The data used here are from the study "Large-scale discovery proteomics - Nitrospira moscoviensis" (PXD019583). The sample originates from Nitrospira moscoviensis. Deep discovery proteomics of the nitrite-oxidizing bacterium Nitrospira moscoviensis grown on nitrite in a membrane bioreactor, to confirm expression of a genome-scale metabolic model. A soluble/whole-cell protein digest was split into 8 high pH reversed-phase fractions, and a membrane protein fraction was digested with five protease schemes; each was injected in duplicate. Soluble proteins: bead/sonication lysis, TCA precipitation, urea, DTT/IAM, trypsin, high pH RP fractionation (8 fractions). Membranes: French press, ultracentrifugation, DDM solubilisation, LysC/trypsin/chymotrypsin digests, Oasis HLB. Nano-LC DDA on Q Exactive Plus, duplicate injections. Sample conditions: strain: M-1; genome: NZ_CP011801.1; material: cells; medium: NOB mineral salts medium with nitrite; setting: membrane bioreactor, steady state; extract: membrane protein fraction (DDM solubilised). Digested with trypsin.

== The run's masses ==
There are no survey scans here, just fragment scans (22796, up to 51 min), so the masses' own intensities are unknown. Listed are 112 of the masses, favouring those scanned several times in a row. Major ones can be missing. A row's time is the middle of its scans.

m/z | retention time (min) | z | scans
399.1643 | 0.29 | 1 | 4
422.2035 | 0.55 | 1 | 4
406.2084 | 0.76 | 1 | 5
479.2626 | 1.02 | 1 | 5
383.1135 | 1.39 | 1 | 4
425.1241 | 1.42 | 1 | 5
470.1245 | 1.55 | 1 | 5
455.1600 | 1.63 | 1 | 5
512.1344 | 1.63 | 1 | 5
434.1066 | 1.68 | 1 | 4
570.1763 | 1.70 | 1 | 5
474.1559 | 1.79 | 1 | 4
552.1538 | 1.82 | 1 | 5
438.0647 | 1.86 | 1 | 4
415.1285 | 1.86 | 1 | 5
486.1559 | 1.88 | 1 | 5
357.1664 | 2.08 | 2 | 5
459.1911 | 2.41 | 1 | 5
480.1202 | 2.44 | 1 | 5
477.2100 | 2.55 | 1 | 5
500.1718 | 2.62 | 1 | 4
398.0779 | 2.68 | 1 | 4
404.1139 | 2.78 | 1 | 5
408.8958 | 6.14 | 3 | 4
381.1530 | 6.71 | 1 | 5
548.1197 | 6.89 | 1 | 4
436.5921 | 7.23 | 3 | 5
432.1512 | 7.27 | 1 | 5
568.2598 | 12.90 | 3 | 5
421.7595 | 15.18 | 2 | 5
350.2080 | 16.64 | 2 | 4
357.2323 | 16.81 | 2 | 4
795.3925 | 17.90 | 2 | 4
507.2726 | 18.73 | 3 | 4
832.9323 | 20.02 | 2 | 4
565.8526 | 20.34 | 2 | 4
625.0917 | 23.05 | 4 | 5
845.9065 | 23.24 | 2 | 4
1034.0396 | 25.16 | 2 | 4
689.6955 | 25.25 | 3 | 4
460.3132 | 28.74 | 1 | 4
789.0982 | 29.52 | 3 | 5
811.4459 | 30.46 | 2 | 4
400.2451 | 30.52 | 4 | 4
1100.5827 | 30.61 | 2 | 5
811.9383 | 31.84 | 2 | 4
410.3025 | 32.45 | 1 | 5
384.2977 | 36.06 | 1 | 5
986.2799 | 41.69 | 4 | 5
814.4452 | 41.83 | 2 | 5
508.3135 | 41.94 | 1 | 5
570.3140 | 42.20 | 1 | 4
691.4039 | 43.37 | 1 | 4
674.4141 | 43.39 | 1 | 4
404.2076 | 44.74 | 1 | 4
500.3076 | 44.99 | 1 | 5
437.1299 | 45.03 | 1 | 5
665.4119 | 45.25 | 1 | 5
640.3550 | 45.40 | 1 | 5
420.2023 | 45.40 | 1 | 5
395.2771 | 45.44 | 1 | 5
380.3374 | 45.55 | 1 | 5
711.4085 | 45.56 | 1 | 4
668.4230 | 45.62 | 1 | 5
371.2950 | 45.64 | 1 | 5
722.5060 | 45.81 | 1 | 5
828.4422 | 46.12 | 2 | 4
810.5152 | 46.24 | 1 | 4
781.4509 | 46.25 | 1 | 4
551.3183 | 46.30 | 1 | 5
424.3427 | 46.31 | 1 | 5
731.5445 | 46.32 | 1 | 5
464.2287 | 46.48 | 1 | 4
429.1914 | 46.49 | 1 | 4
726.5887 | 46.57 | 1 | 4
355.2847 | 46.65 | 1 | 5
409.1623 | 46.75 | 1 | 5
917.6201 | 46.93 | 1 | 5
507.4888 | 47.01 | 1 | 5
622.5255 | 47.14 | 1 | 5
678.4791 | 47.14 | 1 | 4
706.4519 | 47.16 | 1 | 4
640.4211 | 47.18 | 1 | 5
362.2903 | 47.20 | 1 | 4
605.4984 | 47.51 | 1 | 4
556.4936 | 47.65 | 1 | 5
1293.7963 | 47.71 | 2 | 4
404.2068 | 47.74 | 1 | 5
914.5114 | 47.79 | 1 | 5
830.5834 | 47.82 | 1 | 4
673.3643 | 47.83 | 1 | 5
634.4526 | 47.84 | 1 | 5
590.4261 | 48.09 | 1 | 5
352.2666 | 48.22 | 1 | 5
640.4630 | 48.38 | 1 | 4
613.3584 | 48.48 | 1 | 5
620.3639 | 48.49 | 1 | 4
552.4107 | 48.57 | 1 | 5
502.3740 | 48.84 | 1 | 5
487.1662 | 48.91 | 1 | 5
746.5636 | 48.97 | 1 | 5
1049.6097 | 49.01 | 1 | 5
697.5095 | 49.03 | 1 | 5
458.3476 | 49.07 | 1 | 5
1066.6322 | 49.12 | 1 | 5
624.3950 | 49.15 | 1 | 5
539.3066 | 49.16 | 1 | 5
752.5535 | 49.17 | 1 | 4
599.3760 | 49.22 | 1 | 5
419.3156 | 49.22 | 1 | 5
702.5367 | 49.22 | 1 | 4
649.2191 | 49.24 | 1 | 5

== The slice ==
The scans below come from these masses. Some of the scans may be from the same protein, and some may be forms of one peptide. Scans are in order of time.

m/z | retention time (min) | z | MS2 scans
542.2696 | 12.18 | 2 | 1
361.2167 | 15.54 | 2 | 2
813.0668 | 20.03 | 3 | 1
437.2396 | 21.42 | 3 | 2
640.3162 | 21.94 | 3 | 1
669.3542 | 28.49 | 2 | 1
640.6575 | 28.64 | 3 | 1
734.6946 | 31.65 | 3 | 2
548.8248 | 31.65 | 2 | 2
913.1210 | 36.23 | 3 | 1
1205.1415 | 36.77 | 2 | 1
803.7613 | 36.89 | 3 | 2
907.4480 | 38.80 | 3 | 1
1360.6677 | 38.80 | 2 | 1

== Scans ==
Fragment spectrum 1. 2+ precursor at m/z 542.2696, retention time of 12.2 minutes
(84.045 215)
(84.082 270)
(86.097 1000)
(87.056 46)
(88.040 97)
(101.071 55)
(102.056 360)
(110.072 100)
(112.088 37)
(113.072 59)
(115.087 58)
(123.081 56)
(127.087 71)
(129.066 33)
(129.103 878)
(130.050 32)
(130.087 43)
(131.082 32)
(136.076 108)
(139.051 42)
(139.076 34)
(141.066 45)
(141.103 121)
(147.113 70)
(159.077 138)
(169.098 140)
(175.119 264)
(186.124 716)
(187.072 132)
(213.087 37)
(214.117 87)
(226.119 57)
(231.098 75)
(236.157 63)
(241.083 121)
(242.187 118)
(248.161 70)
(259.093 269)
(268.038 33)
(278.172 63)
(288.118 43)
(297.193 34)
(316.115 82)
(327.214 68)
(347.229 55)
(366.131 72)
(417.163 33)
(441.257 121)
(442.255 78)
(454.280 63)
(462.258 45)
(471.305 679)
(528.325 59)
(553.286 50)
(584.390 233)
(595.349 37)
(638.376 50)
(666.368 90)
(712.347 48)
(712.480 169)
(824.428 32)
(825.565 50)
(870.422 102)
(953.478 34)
Sequence: NVSASYDVTK
Conf.: 0.85
Other possibilities: none
Fragment ions: 84.08 = imm K-NH3; 87.06 = a(1); 88.04 = imm D; 129.10 = y(1)-H2O; 130.09 = y(1)-NH3; 136.08 = imm Y; 147.11 = y(1); 186.12 = a(2); 214.12 = b(2); 248.16 = y(2); 347.23 = y(3); 462.26 = y(4); 712.35 = y(6); 870.42 = y(8)

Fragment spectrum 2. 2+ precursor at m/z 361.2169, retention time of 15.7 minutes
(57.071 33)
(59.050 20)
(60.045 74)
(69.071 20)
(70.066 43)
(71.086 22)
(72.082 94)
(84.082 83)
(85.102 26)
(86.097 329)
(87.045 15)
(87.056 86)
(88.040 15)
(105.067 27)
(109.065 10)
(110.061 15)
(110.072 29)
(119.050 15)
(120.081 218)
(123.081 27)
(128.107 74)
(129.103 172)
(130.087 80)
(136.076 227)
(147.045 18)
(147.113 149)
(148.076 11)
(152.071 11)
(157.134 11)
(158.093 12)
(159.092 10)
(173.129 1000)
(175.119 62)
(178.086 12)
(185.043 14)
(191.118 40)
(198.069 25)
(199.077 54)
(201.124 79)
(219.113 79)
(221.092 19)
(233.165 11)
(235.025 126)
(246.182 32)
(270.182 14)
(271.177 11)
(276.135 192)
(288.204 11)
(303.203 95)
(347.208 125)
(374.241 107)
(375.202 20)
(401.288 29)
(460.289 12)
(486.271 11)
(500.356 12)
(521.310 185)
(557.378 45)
Sequence: SIFAGVK
Conf.: 0.99
Other possibilities: none
Fragment ions: 60.05 = a(1); 72.08 = imm V; 84.08 = imm K-NH3; 86.10 = imm L/I; 120.08 = imm F; 129.10 = y(1)-H2O; 130.09 = y(1)-NH3; 147.11 = y(1); 173.13 = a(2); 191.12 = int. FA-CO; 201.12 = b(2); 219.11 = int. FA; 246.18 = y(2); 276.14 = int. FAG; 303.20 = y(3); 374.24 = y(4); 375.20 = int. FAGV; 521.31 = y(5)

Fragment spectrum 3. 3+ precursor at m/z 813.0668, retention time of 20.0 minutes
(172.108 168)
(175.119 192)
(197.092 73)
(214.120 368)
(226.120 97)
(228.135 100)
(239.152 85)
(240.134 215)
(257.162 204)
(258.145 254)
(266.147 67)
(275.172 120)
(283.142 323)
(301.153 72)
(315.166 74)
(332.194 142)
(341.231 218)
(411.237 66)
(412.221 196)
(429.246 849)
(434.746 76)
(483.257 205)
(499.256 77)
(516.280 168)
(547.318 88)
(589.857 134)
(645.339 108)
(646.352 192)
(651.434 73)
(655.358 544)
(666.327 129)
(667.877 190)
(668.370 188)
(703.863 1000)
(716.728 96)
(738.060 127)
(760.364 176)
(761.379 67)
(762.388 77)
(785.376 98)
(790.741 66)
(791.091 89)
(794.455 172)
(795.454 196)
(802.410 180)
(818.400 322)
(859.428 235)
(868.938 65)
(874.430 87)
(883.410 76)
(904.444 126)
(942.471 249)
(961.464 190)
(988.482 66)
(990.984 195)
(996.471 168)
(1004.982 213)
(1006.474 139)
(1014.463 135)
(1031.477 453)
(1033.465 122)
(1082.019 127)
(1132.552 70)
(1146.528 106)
Sequence: VNLDYRFVGARN[Deamidated]NDTANSPGQK
Conf.: 0.90
Other possibilities: none
Fragment ions: 197.09 = b(2)-NH3; 214.12 = b(2); 228.14 = int. NL; 257.16 = y(2)-H2O; 258.15 = y(2)-NH3; 275.17 = y(2); 283.14 = int. PGQ; 315.17 = y(3)-NH3; 332.19 = y(3); 411.24 = y(4)-H2O; 412.22 = y(4)-NH3; 429.25 = y(4); 499.26 = y(5)-NH3; 516.28 = y(5); 646.35 = b(11) 2+; 703.86 = b(12) 2+; 785.38 = y(8)-NH3; 802.41 = y(8); 818.40 = b(14) 2+; 904.44 = b(16) 2+; 961.46 = b(17) 2+; 996.47 = b(18)-NH3 2+; 1004.98 = b(18) 2+; 1031.48 = y(10); 1082.02 = b(20) 2+

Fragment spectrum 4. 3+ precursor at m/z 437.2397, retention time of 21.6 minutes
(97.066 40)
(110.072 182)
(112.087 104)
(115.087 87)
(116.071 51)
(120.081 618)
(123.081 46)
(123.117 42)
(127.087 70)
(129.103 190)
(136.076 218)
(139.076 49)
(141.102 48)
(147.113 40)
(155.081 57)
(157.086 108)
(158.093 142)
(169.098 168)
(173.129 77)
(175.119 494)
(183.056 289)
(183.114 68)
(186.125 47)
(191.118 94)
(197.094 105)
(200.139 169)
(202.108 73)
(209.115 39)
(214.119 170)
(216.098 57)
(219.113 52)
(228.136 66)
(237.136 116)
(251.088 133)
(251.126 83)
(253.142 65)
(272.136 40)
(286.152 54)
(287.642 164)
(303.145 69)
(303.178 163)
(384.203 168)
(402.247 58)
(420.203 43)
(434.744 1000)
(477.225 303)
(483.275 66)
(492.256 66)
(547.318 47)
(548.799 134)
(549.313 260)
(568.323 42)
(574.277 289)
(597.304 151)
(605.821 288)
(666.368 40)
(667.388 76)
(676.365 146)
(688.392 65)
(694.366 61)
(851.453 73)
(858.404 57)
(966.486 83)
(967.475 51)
Sequence: VNLDYRFVGAR
Conf.: 0.99
Other possibilities: none
Fragment ions: 112.09 = imm R-NH3; 120.08 = imm F; 136.08 = imm Y; 158.09 = y(1)-NH3; 175.12 = y(1); 186.13 = a(2); 197.09 = b(2)-NH3; 200.14 = int. NL-CO; 214.12 = b(2); 228.14 = int. NL; 286.15 = y(3)-NH3; 303.18 = y(3); 402.25 = y(4); 434.74 = y(7) 2+; 492.26 = y(8) 2+; 548.80 = y(9) 2+; 549.31 = y(5); 597.30 = y(10)-NH3 2+; 605.82 = y(10) 2+; 688.39 = y(6)-NH3; 851.45 = y(7)-NH3; 966.49 = y(8)-NH3

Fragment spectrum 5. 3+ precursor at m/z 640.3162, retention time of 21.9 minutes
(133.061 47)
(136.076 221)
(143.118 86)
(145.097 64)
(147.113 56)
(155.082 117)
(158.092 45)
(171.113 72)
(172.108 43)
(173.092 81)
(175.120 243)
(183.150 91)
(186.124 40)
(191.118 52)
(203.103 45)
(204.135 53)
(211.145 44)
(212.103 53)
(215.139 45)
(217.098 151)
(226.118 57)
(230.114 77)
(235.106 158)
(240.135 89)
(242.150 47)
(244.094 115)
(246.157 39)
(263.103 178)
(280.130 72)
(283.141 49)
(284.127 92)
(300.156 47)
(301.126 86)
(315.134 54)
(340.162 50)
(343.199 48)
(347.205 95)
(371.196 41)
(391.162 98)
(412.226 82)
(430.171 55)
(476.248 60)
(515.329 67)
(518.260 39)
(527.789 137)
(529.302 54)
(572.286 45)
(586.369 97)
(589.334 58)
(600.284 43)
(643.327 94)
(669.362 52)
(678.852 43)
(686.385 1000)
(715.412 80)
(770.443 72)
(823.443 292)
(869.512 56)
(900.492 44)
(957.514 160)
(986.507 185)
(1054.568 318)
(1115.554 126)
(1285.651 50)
Sequence: FDQATAGLEYHPIETAR
Conf.: 0.99
Other possibilities: none
Fragment ions: 136.08 = imm Y; 143.12 = int. GL-CO; 145.10 = int. AT-CO; 155.08 = int. AT-H2O; 158.09 = y(1)-NH3; 171.11 = int. GL; 173.09 = int. AT; 175.12 = y(1); 183.15 = int. PI-CO; 211.15 = int. PI; 230.11 = y(4)-NH3 2+; 235.11 = a(2); 242.15 = int. AGL; 244.09 = int. DQ; 246.16 = y(2); 263.10 = b(2); 300.16 = int. GLE; 343.20 = int. TAGL; 347.21 = y(3); 371.20 = int. AGLE; 391.16 = b(3); 412.23 = y(7) 2+; 430.17 = int. EYH; 476.25 = y(4); 589.33 = y(5); 643.33 = y(11) 2+; 669.36 = y(6)-NH3; 678.85 = y(12) 2+; 686.39 = y(6); 823.44 = y(7); 986.51 = y(8); 1115.55 = y(9); 1285.65 = y(11)

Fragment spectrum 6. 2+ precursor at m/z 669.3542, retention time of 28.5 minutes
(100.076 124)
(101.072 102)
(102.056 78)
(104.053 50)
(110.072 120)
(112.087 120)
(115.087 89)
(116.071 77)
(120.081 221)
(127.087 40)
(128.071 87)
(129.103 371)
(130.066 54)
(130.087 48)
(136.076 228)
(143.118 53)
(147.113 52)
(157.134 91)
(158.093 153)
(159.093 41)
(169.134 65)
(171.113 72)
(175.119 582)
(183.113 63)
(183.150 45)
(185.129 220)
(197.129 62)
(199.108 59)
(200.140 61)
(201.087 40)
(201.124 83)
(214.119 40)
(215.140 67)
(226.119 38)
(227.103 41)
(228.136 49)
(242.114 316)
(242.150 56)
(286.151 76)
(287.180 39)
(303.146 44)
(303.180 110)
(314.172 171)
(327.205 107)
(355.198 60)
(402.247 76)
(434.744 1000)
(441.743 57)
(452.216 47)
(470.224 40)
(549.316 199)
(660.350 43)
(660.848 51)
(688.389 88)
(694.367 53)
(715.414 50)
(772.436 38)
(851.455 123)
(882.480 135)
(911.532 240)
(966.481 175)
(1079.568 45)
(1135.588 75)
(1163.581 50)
Against scan 4, the neutral mass is about 28.00 Da heavier. The peaks in common include scan 4's y(1), y(3), y(4), y(5) and y(7) 2+. Moved by the same mass: that scan's b(2) to 242.11.
Sequence: [Formyl]-VNLDYRFVGAR
Conf.: 0.85
Other possibilities: none
Fragment ions: 100.08 = a(1); 112.09 = imm R-NH3; 120.08 = imm F; 128.07 = b(1); 136.08 = imm Y; 158.09 = y(1)-NH3; 175.12 = y(1); 200.14 = int. NL-CO; 214.12 = a(2); 228.14 = int. NL; 242.11 = b(2); 286.15 = y(3)-NH3; 303.18 = y(3); 327.21 = a(3); 355.20 = b(3); 402.25 = y(4); 434.74 = y(7) 2+; 452.22 = b(4)-H2O; 470.22 = b(4); 549.32 = y(5); 660.35 = p-H2O 2+; 660.85 = p-H2O 2+ 13C; 688.39 = y(6)-NH3; 851.46 = y(7)-NH3; 966.48 = y(8)-NH3; 1079.57 = y(9)-NH3; 1135.59 = a(10); 1163.58 = b(10)

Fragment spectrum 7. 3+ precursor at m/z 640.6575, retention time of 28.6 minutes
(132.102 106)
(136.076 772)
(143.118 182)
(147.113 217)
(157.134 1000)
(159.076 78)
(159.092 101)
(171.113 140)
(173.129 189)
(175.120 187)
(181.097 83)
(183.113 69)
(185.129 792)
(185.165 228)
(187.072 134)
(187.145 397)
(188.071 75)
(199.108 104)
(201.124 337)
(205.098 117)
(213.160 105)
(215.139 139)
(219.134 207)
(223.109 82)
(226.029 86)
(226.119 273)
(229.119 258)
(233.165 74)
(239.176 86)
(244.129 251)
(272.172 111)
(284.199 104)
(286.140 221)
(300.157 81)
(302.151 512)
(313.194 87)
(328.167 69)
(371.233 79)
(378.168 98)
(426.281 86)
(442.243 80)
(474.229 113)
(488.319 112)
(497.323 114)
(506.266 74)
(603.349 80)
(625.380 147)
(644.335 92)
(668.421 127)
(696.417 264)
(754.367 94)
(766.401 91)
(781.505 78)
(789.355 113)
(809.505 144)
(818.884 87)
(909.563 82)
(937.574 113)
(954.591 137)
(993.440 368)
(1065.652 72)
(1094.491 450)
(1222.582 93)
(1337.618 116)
Sequence: no peptide assigned

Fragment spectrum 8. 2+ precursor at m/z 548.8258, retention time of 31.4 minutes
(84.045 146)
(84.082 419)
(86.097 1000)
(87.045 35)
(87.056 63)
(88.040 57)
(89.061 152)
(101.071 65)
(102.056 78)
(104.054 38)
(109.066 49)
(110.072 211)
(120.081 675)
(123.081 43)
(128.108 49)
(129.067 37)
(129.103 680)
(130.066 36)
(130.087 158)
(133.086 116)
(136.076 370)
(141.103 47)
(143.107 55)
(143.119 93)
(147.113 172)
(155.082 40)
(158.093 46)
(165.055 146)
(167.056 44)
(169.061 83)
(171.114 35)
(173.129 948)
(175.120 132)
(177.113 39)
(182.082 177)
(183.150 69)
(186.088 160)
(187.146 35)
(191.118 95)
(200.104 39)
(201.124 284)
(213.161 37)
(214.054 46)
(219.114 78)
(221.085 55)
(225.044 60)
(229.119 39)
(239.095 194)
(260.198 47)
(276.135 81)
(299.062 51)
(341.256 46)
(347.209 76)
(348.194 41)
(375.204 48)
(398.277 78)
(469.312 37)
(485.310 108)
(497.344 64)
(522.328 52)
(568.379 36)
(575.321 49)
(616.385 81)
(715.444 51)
Sequence: SIFAGVKLVY
Conf.: 0.90
Other possibilities: none
Fragment ions: 84.08 = imm K-NH3; 86.10 = imm L/I; 101.07 = int. AG-CO; 120.08 = imm F; 129.07 = int. AG; 136.08 = imm Y; 173.13 = a(2); 182.08 = y(1); 191.12 = int. FA-CO; 201.12 = b(2); 213.16 = int. LV; 219.11 = int. FA; 276.14 = int. FAG; 341.26 = int. VKL; 348.19 = b(3); 375.20 = int. FAGV; 398.28 = int. GVKL; 522.33 = y(4); 575.32 = b(6)

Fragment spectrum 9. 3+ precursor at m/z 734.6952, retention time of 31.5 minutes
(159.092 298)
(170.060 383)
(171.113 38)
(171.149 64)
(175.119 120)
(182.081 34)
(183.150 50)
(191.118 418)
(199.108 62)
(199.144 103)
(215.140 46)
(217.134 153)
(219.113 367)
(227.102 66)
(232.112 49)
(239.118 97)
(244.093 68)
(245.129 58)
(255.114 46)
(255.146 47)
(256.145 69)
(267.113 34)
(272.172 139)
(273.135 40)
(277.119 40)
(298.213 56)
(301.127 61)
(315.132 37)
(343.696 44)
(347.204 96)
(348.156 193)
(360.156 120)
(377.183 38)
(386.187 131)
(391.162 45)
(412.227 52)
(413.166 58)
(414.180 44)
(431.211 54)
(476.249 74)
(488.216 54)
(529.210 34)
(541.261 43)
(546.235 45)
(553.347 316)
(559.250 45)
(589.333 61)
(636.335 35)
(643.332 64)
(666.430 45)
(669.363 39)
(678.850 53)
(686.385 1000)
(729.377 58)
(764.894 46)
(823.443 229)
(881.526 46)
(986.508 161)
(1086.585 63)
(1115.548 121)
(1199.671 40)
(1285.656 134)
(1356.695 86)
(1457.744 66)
Against scan 5, this peptide measures about 283.14 Da heavier. Recurring here: scan 5's y(6), y(7), y(7) 2+, y(8), y(9), y(11), y(11) 2+ and y(12) 2+. Moved by the same mass: that scan's b(2) to 546.24 (b(4) here).
Sequence: WPFDQATAGLEYHPIETAR
Conf.: 0.99
Other possibilities: none
Fragment ions: 159.09 = imm W; 171.11 = int. GL; 175.12 = y(1); 217.13 = int. PF-CO; 244.09 = int. DQ; 245.13 = int. PF; 256.15 = a(2); 315.13 = int. DQA; 343.70 = y(6) 2+; 347.20 = y(3); 360.16 = int. PFD; 391.16 = int. FDQ; 412.23 = y(7) 2+; 431.21 = b(3); 476.25 = y(4); 488.22 = int. PFDQ; 546.24 = b(4); 559.25 = int. PFDQA; 589.33 = y(5); 643.33 = y(11) 2+; 669.36 = y(6)-NH3; 678.85 = y(12) 2+; 686.39 = y(6); 729.38 = y(13) 2+; 764.89 = y(14) 2+; 823.44 = y(7); 986.51 = y(8); 1115.55 = y(9); 1285.66 = y(11); 1356.70 = y(12); 1457.74 = y(13)

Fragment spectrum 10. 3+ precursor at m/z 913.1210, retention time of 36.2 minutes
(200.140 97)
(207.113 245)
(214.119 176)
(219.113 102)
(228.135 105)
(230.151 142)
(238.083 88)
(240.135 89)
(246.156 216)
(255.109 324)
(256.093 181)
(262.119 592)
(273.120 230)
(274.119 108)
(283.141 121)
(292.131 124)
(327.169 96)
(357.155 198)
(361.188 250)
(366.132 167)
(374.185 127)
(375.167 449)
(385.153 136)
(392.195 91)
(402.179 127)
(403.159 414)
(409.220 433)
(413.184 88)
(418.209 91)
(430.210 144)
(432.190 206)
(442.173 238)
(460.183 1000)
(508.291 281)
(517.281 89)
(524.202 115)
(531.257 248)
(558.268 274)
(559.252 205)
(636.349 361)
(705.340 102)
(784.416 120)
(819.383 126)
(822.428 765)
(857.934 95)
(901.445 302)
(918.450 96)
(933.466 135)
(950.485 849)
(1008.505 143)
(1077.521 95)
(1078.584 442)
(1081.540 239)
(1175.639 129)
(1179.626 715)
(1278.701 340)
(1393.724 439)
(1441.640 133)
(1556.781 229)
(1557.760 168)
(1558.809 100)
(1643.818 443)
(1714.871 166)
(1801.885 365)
Sequence: QGSFGVFNVSASYDVTKQWQVYAR
Conf.: 0.99
Other possibilities: none
Fragment ions: 200.14 = int. QV-CO; 214.12 = int. NV; 228.14 = int. QV; 230.15 = int. TK; 246.16 = y(2); 255.11 = b(3)-H2O; 256.09 = b(3)-NH3; 262.12 = int. FN; 273.12 = b(3); 274.12 = int. GSF-H2O; 292.13 = int. GSF; 361.19 = int. VFN; 366.13 = int. SYD; 392.20 = y(3)-NH3; 402.18 = b(4)-H2O; 403.16 = b(4)-NH3; 409.22 = y(3); 418.21 = int. GVFN; 460.18 = b(5)-NH3; 508.29 = y(4); 558.27 = b(6)-H2O; 559.25 = b(6)-NH3; 636.35 = y(5); 705.34 = b(7)-H2O; 819.38 = b(8)-H2O; 822.43 = y(6); 857.93 = y(14) 2+; 901.45 = y(15) 2+; 918.45 = b(9)-H2O; 933.47 = y(7)-NH3; 950.49 = y(7); 1078.58 = y(8); 1081.54 = y(18) 2+; 1179.63 = y(9); 1278.70 = y(10); 1393.72 = y(11); 1441.64 = b(14)-H2O; 1556.78 = y(12); 1643.82 = y(13); 1714.87 = y(14); 1801.89 = y(15)

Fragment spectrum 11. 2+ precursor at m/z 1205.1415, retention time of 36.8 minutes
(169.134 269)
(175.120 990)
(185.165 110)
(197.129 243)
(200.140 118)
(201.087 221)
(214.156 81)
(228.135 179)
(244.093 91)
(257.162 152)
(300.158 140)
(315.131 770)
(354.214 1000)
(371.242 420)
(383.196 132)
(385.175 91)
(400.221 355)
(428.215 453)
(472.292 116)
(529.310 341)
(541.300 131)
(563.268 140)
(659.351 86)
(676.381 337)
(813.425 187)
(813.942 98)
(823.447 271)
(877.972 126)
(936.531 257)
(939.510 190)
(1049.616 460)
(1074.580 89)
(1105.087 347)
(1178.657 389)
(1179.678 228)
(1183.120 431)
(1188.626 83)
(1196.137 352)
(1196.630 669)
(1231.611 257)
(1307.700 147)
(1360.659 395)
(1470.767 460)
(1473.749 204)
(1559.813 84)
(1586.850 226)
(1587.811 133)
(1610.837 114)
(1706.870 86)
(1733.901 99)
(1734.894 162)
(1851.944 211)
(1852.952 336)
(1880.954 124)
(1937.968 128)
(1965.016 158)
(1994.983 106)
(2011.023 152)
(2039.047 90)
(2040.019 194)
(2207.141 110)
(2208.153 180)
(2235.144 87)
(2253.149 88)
Sequence: AENLLNQRYEEILFFGTPVR
Conf.: 0.99
Other possibilities: none
Fragment ions: 169.13 = int. PV-CO; 175.12 = y(1); 197.13 = int. PV; 200.14 = int. NL-CO; 201.09 = b(2); 228.14 = int. NL; 244.09 = int. EN; 257.16 = y(2)-NH3; 315.13 = b(3); 354.21 = y(3)-NH3; 371.24 = y(3); 400.22 = a(4); 428.22 = b(4); 472.29 = y(4); 529.31 = y(5); 541.30 = b(5); 659.35 = y(6)-NH3; 676.38 = y(6); 813.94 = y(13) 2+; 823.45 = y(7); 877.97 = y(14) 2+; 936.53 = y(8); 939.51 = b(8); 1049.62 = y(9); 1105.09 = y(18) 2+; 1178.66 = y(10); 1196.14 = p-H2O 2+; 1196.63 = p-NH3 2+; 1231.61 = b(10); 1307.70 = y(11); 1360.66 = b(11); 1470.77 = y(12); 1473.75 = b(12); 1733.90 = b(14); 1734.89 = b(14) 13C; 1851.94 = y(15)-NH3; 1852.95 = y(15)-NH3 13C; 1880.95 = b(15); 1937.97 = b(16); 1965.02 = y(16)-NH3; 2011.02 = a(17); 2039.05 = b(17); 2235.14 = b(19)

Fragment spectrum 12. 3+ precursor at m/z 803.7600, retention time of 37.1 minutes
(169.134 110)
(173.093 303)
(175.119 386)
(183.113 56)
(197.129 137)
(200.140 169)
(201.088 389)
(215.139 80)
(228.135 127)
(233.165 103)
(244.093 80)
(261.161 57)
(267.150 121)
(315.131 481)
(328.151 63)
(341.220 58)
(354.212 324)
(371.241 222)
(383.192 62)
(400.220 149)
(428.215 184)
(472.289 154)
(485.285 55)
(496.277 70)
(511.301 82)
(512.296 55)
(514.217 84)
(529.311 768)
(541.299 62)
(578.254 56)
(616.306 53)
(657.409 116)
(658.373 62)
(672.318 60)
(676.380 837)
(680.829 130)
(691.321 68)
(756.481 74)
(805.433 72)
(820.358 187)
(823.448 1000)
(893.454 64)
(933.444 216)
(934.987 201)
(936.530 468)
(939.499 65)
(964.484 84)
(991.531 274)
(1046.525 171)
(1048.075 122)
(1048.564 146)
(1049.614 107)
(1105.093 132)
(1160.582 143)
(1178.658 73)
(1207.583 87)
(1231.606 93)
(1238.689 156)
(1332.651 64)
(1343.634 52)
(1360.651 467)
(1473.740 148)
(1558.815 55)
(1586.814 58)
Same neutral mass as scan 11, at another charge and at about the same time. Shared peaks include that scan's y(4), y(5), y(6), y(7), y(8), y(9), y(10) and y(18) 2+.
Sequence: AENLLNQRYEEILFFGTPVR
Conf.: 0.99
Other possibilities: none
Fragment ions: 169.13 = int. PV-CO; 173.09 = a(2); 175.12 = y(1); 197.13 = int. PV; 201.09 = b(2); 228.14 = y(4)-NH3 2+; 233.17 = int. LF-CO; 244.09 = int. EN; 261.16 = int. LF; 315.13 = b(3); 341.22 = int. NLL; 354.21 = y(3)-NH3; 371.24 = y(3); 400.22 = a(4); 428.22 = b(4); 472.29 = y(4); 511.30 = y(5)-H2O; 512.30 = int. LNQR; 529.31 = y(5); 541.30 = b(5); 578.25 = int. RYEE; 616.31 = b(10) 2+; 658.37 = y(6)-H2O; 672.32 = b(11)-NH3 2+; 676.38 = y(6); 680.83 = b(11) 2+; 805.43 = y(7)-H2O; 823.45 = y(7); 934.99 = y(15) 2+; 936.53 = y(8); 939.50 = b(8); 991.53 = y(16) 2+; 1048.08 = y(17) 2+; 1049.61 = y(9); 1105.09 = y(18) 2+; 1178.66 = y(10); 1231.61 = b(10); 1332.65 = a(11); 1343.63 = b(11)-NH3; 1360.65 = b(11); 1473.74 = b(12); 1586.81 = b(13)

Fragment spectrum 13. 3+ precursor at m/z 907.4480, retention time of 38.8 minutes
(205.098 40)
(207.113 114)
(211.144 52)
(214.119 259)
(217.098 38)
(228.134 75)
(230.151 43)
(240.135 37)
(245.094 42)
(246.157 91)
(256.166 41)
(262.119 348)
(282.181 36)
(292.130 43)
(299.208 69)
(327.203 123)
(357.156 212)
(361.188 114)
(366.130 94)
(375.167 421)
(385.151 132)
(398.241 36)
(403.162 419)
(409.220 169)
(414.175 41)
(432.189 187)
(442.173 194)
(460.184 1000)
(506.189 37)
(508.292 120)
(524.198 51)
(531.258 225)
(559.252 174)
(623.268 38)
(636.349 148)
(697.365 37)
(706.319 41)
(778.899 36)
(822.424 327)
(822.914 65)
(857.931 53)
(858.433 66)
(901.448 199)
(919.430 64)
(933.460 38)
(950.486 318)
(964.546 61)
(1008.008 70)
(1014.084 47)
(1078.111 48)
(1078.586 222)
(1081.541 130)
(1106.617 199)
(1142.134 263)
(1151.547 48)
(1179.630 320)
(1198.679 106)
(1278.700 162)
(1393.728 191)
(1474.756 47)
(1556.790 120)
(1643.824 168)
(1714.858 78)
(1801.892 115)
Compared with scan 10, this peptide measures about 17.02 Da lighter. The peaks in common include scan 10's y(11), y(12), y(13), y(14), y(14) 2+, y(15), y(15) 2+ and y(18) 2+.
Sequence: [Gln->pyro-Glu]-QGSFGVFNVSASYDVTKQWQVYAR
Conf.: 0.99
Other possibilities: none
Fragment ions: 205.10 = int. FG; 214.12 = int. NV; 228.13 = int. QV; 230.15 = int. TK; 246.16 = y(2); 262.12 = int. FN; 292.13 = int. GSF; 361.19 = int. VFN; 366.13 = int. SYD; 375.17 = a(4); 385.15 = b(4)-H2O; 403.16 = b(4); 409.22 = y(3); 432.19 = a(5); 442.17 = b(5)-H2O; 460.18 = b(5); 508.29 = y(4); 531.26 = a(6); 559.25 = b(6); 636.35 = y(5); 697.37 = y(11) 2+; 706.32 = b(7); 778.90 = y(12) 2+; 822.42 = y(6); 857.93 = y(14) 2+; 858.43 = y(14) 2+ 13C; 901.45 = y(15) 2+; 919.43 = b(9); 933.46 = y(7)-NH3; 950.49 = y(7); 1008.01 = y(17) 2+; 1078.59 = y(8); 1081.54 = y(18) 2+; 1179.63 = y(9); 1278.70 = y(10); 1393.73 = y(11); 1556.79 = y(12); 1643.82 = y(13); 1714.86 = y(14); 1801.89 = y(15)

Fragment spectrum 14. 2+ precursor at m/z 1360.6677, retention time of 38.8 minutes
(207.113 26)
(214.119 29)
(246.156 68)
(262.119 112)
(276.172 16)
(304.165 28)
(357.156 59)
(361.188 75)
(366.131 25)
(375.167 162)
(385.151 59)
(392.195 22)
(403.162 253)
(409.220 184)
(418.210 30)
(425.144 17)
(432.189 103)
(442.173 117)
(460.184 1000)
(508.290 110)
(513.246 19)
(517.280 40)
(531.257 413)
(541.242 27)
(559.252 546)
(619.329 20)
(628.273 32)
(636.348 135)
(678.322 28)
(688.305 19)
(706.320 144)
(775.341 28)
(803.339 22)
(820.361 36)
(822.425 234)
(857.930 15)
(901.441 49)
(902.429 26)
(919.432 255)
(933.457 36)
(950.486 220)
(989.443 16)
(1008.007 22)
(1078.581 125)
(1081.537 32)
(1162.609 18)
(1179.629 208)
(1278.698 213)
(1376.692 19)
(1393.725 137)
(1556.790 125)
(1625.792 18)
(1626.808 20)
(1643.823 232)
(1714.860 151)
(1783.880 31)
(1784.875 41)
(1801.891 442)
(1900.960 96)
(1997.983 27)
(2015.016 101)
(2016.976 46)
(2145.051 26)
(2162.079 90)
Same neutral mass as scan 13, in a different charge state and at about the same time. The peaks in common include scan 13's y(12), y(13), y(14), y(14) 2+, y(15), y(15) 2+, y(17) 2+ and y(18) 2+.
Sequence: [Gln->pyro-Glu]-QGSFGVFNVSASYDVTKQWQVYAR
Conf.: 0.99
Other possibilities: none
Fragment ions: 214.12 = int. NV; 246.16 = y(2); 262.12 = int. FN; 304.17 = int. FGV; 361.19 = int. VFN; 366.13 = int. SYD; 375.17 = a(4); 385.15 = b(4)-H2O; 392.20 = y(3)-NH3; 403.16 = b(4); 409.22 = y(3); 418.21 = int. GVFN; 432.19 = a(5); 442.17 = b(5)-H2O; 460.18 = b(5); 508.29 = y(4); 531.26 = a(6); 541.24 = b(6)-H2O; 559.25 = b(6); 636.35 = y(5); 678.32 = a(7); 688.31 = b(7)-H2O; 706.32 = b(7); 803.34 = b(8)-NH3; 820.36 = b(8); 822.43 = y(6); 857.93 = y(14) 2+; 901.44 = y(15) 2+; 919.43 = b(9); 933.46 = y(7)-NH3; 950.49 = y(7); 989.44 = b(10)-NH3; 1008.01 = y(17) 2+; 1078.58 = y(8); 1081.54 = y(18) 2+; 1162.61 = y(9)-NH3; 1179.63 = y(9); 1278.70 = y(10); 1376.69 = y(11)-NH3; 1393.73 = y(11); 1556.79 = y(12); 1626.81 = y(13)-NH3; 1643.82 = y(13); 1714.86 = y(14); 1783.88 = y(15)-H2O; 1784.88 = y(15)-NH3; 1801.89 = y(15); 1900.96 = y(16); 1997.98 = y(17)-NH3; 2015.02 = y(17); 2145.05 = y(18)-NH3; 2162.08 = y(18)

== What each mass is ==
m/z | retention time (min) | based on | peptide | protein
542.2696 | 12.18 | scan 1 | NVSASYDVTK | Putative Vitamin B12 transporter BtuB (A0A0K2GBC1)
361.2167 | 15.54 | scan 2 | SIFAGVK | Putative Vitamin B12 transporter BtuB (A0A0K2GBC1)
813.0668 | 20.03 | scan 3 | VNLDYRFVGARN[Deamidated]NDTANSPGQK | Putative Vitamin B12 transporter BtuB (A0A0K2GBC1)
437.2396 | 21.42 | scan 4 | VNLDYRFVGAR | Putative Vitamin B12 transporter BtuB (A0A0K2GBC1)
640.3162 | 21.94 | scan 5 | FDQATAGLEYHPIETAR | Putative Vitamin B12 transporter BtuB (A0A0K2GBC1)
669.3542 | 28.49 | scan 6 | [Formyl]-VNLDYRFVGAR | Putative Vitamin B12 transporter BtuB (A0A0K2GBC1)
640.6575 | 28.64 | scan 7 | unassigned | -
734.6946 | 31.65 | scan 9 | WPFDQATAGLEYHPIETAR | Putative Vitamin B12 transporter BtuB (A0A0K2GBC1)
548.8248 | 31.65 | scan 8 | SIFAGVKLVY | Putative Vitamin B12 transporter BtuB (A0A0K2GBC1)
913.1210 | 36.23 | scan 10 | QGSFGVFNVSASYDVTKQWQVYAR | Putative Vitamin B12 transporter BtuB (A0A0K2GBC1)
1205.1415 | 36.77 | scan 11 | AENLLNQRYEEILFFGTPVR | Putative Vitamin B12 transporter BtuB (A0A0K2GBC1)
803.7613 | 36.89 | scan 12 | AENLLNQRYEEILFFGTPVR | Putative Vitamin B12 transporter BtuB (A0A0K2GBC1)
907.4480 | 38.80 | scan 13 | [Gln->pyro-Glu]-QGSFGVFNVSASYDVTKQWQVYAR | Putative Vitamin B12 transporter BtuB (A0A0K2GBC1)
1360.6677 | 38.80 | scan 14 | [Gln->pyro-Glu]-QGSFGVFNVSASYDVTKQWQVYAR | Putative Vitamin B12 transporter BtuB (A0A0K2GBC1)

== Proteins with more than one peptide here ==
- Scans 1, 2, 3, 4, 5, 6, 8, 9, 10, 11, 12, 13 and 14: 9 peptides of Putative Vitamin B12 transporter BtuB (NITMOv2_1830, A0A0K2GBC1). These scans cover residues 580-674 of its 674 residues.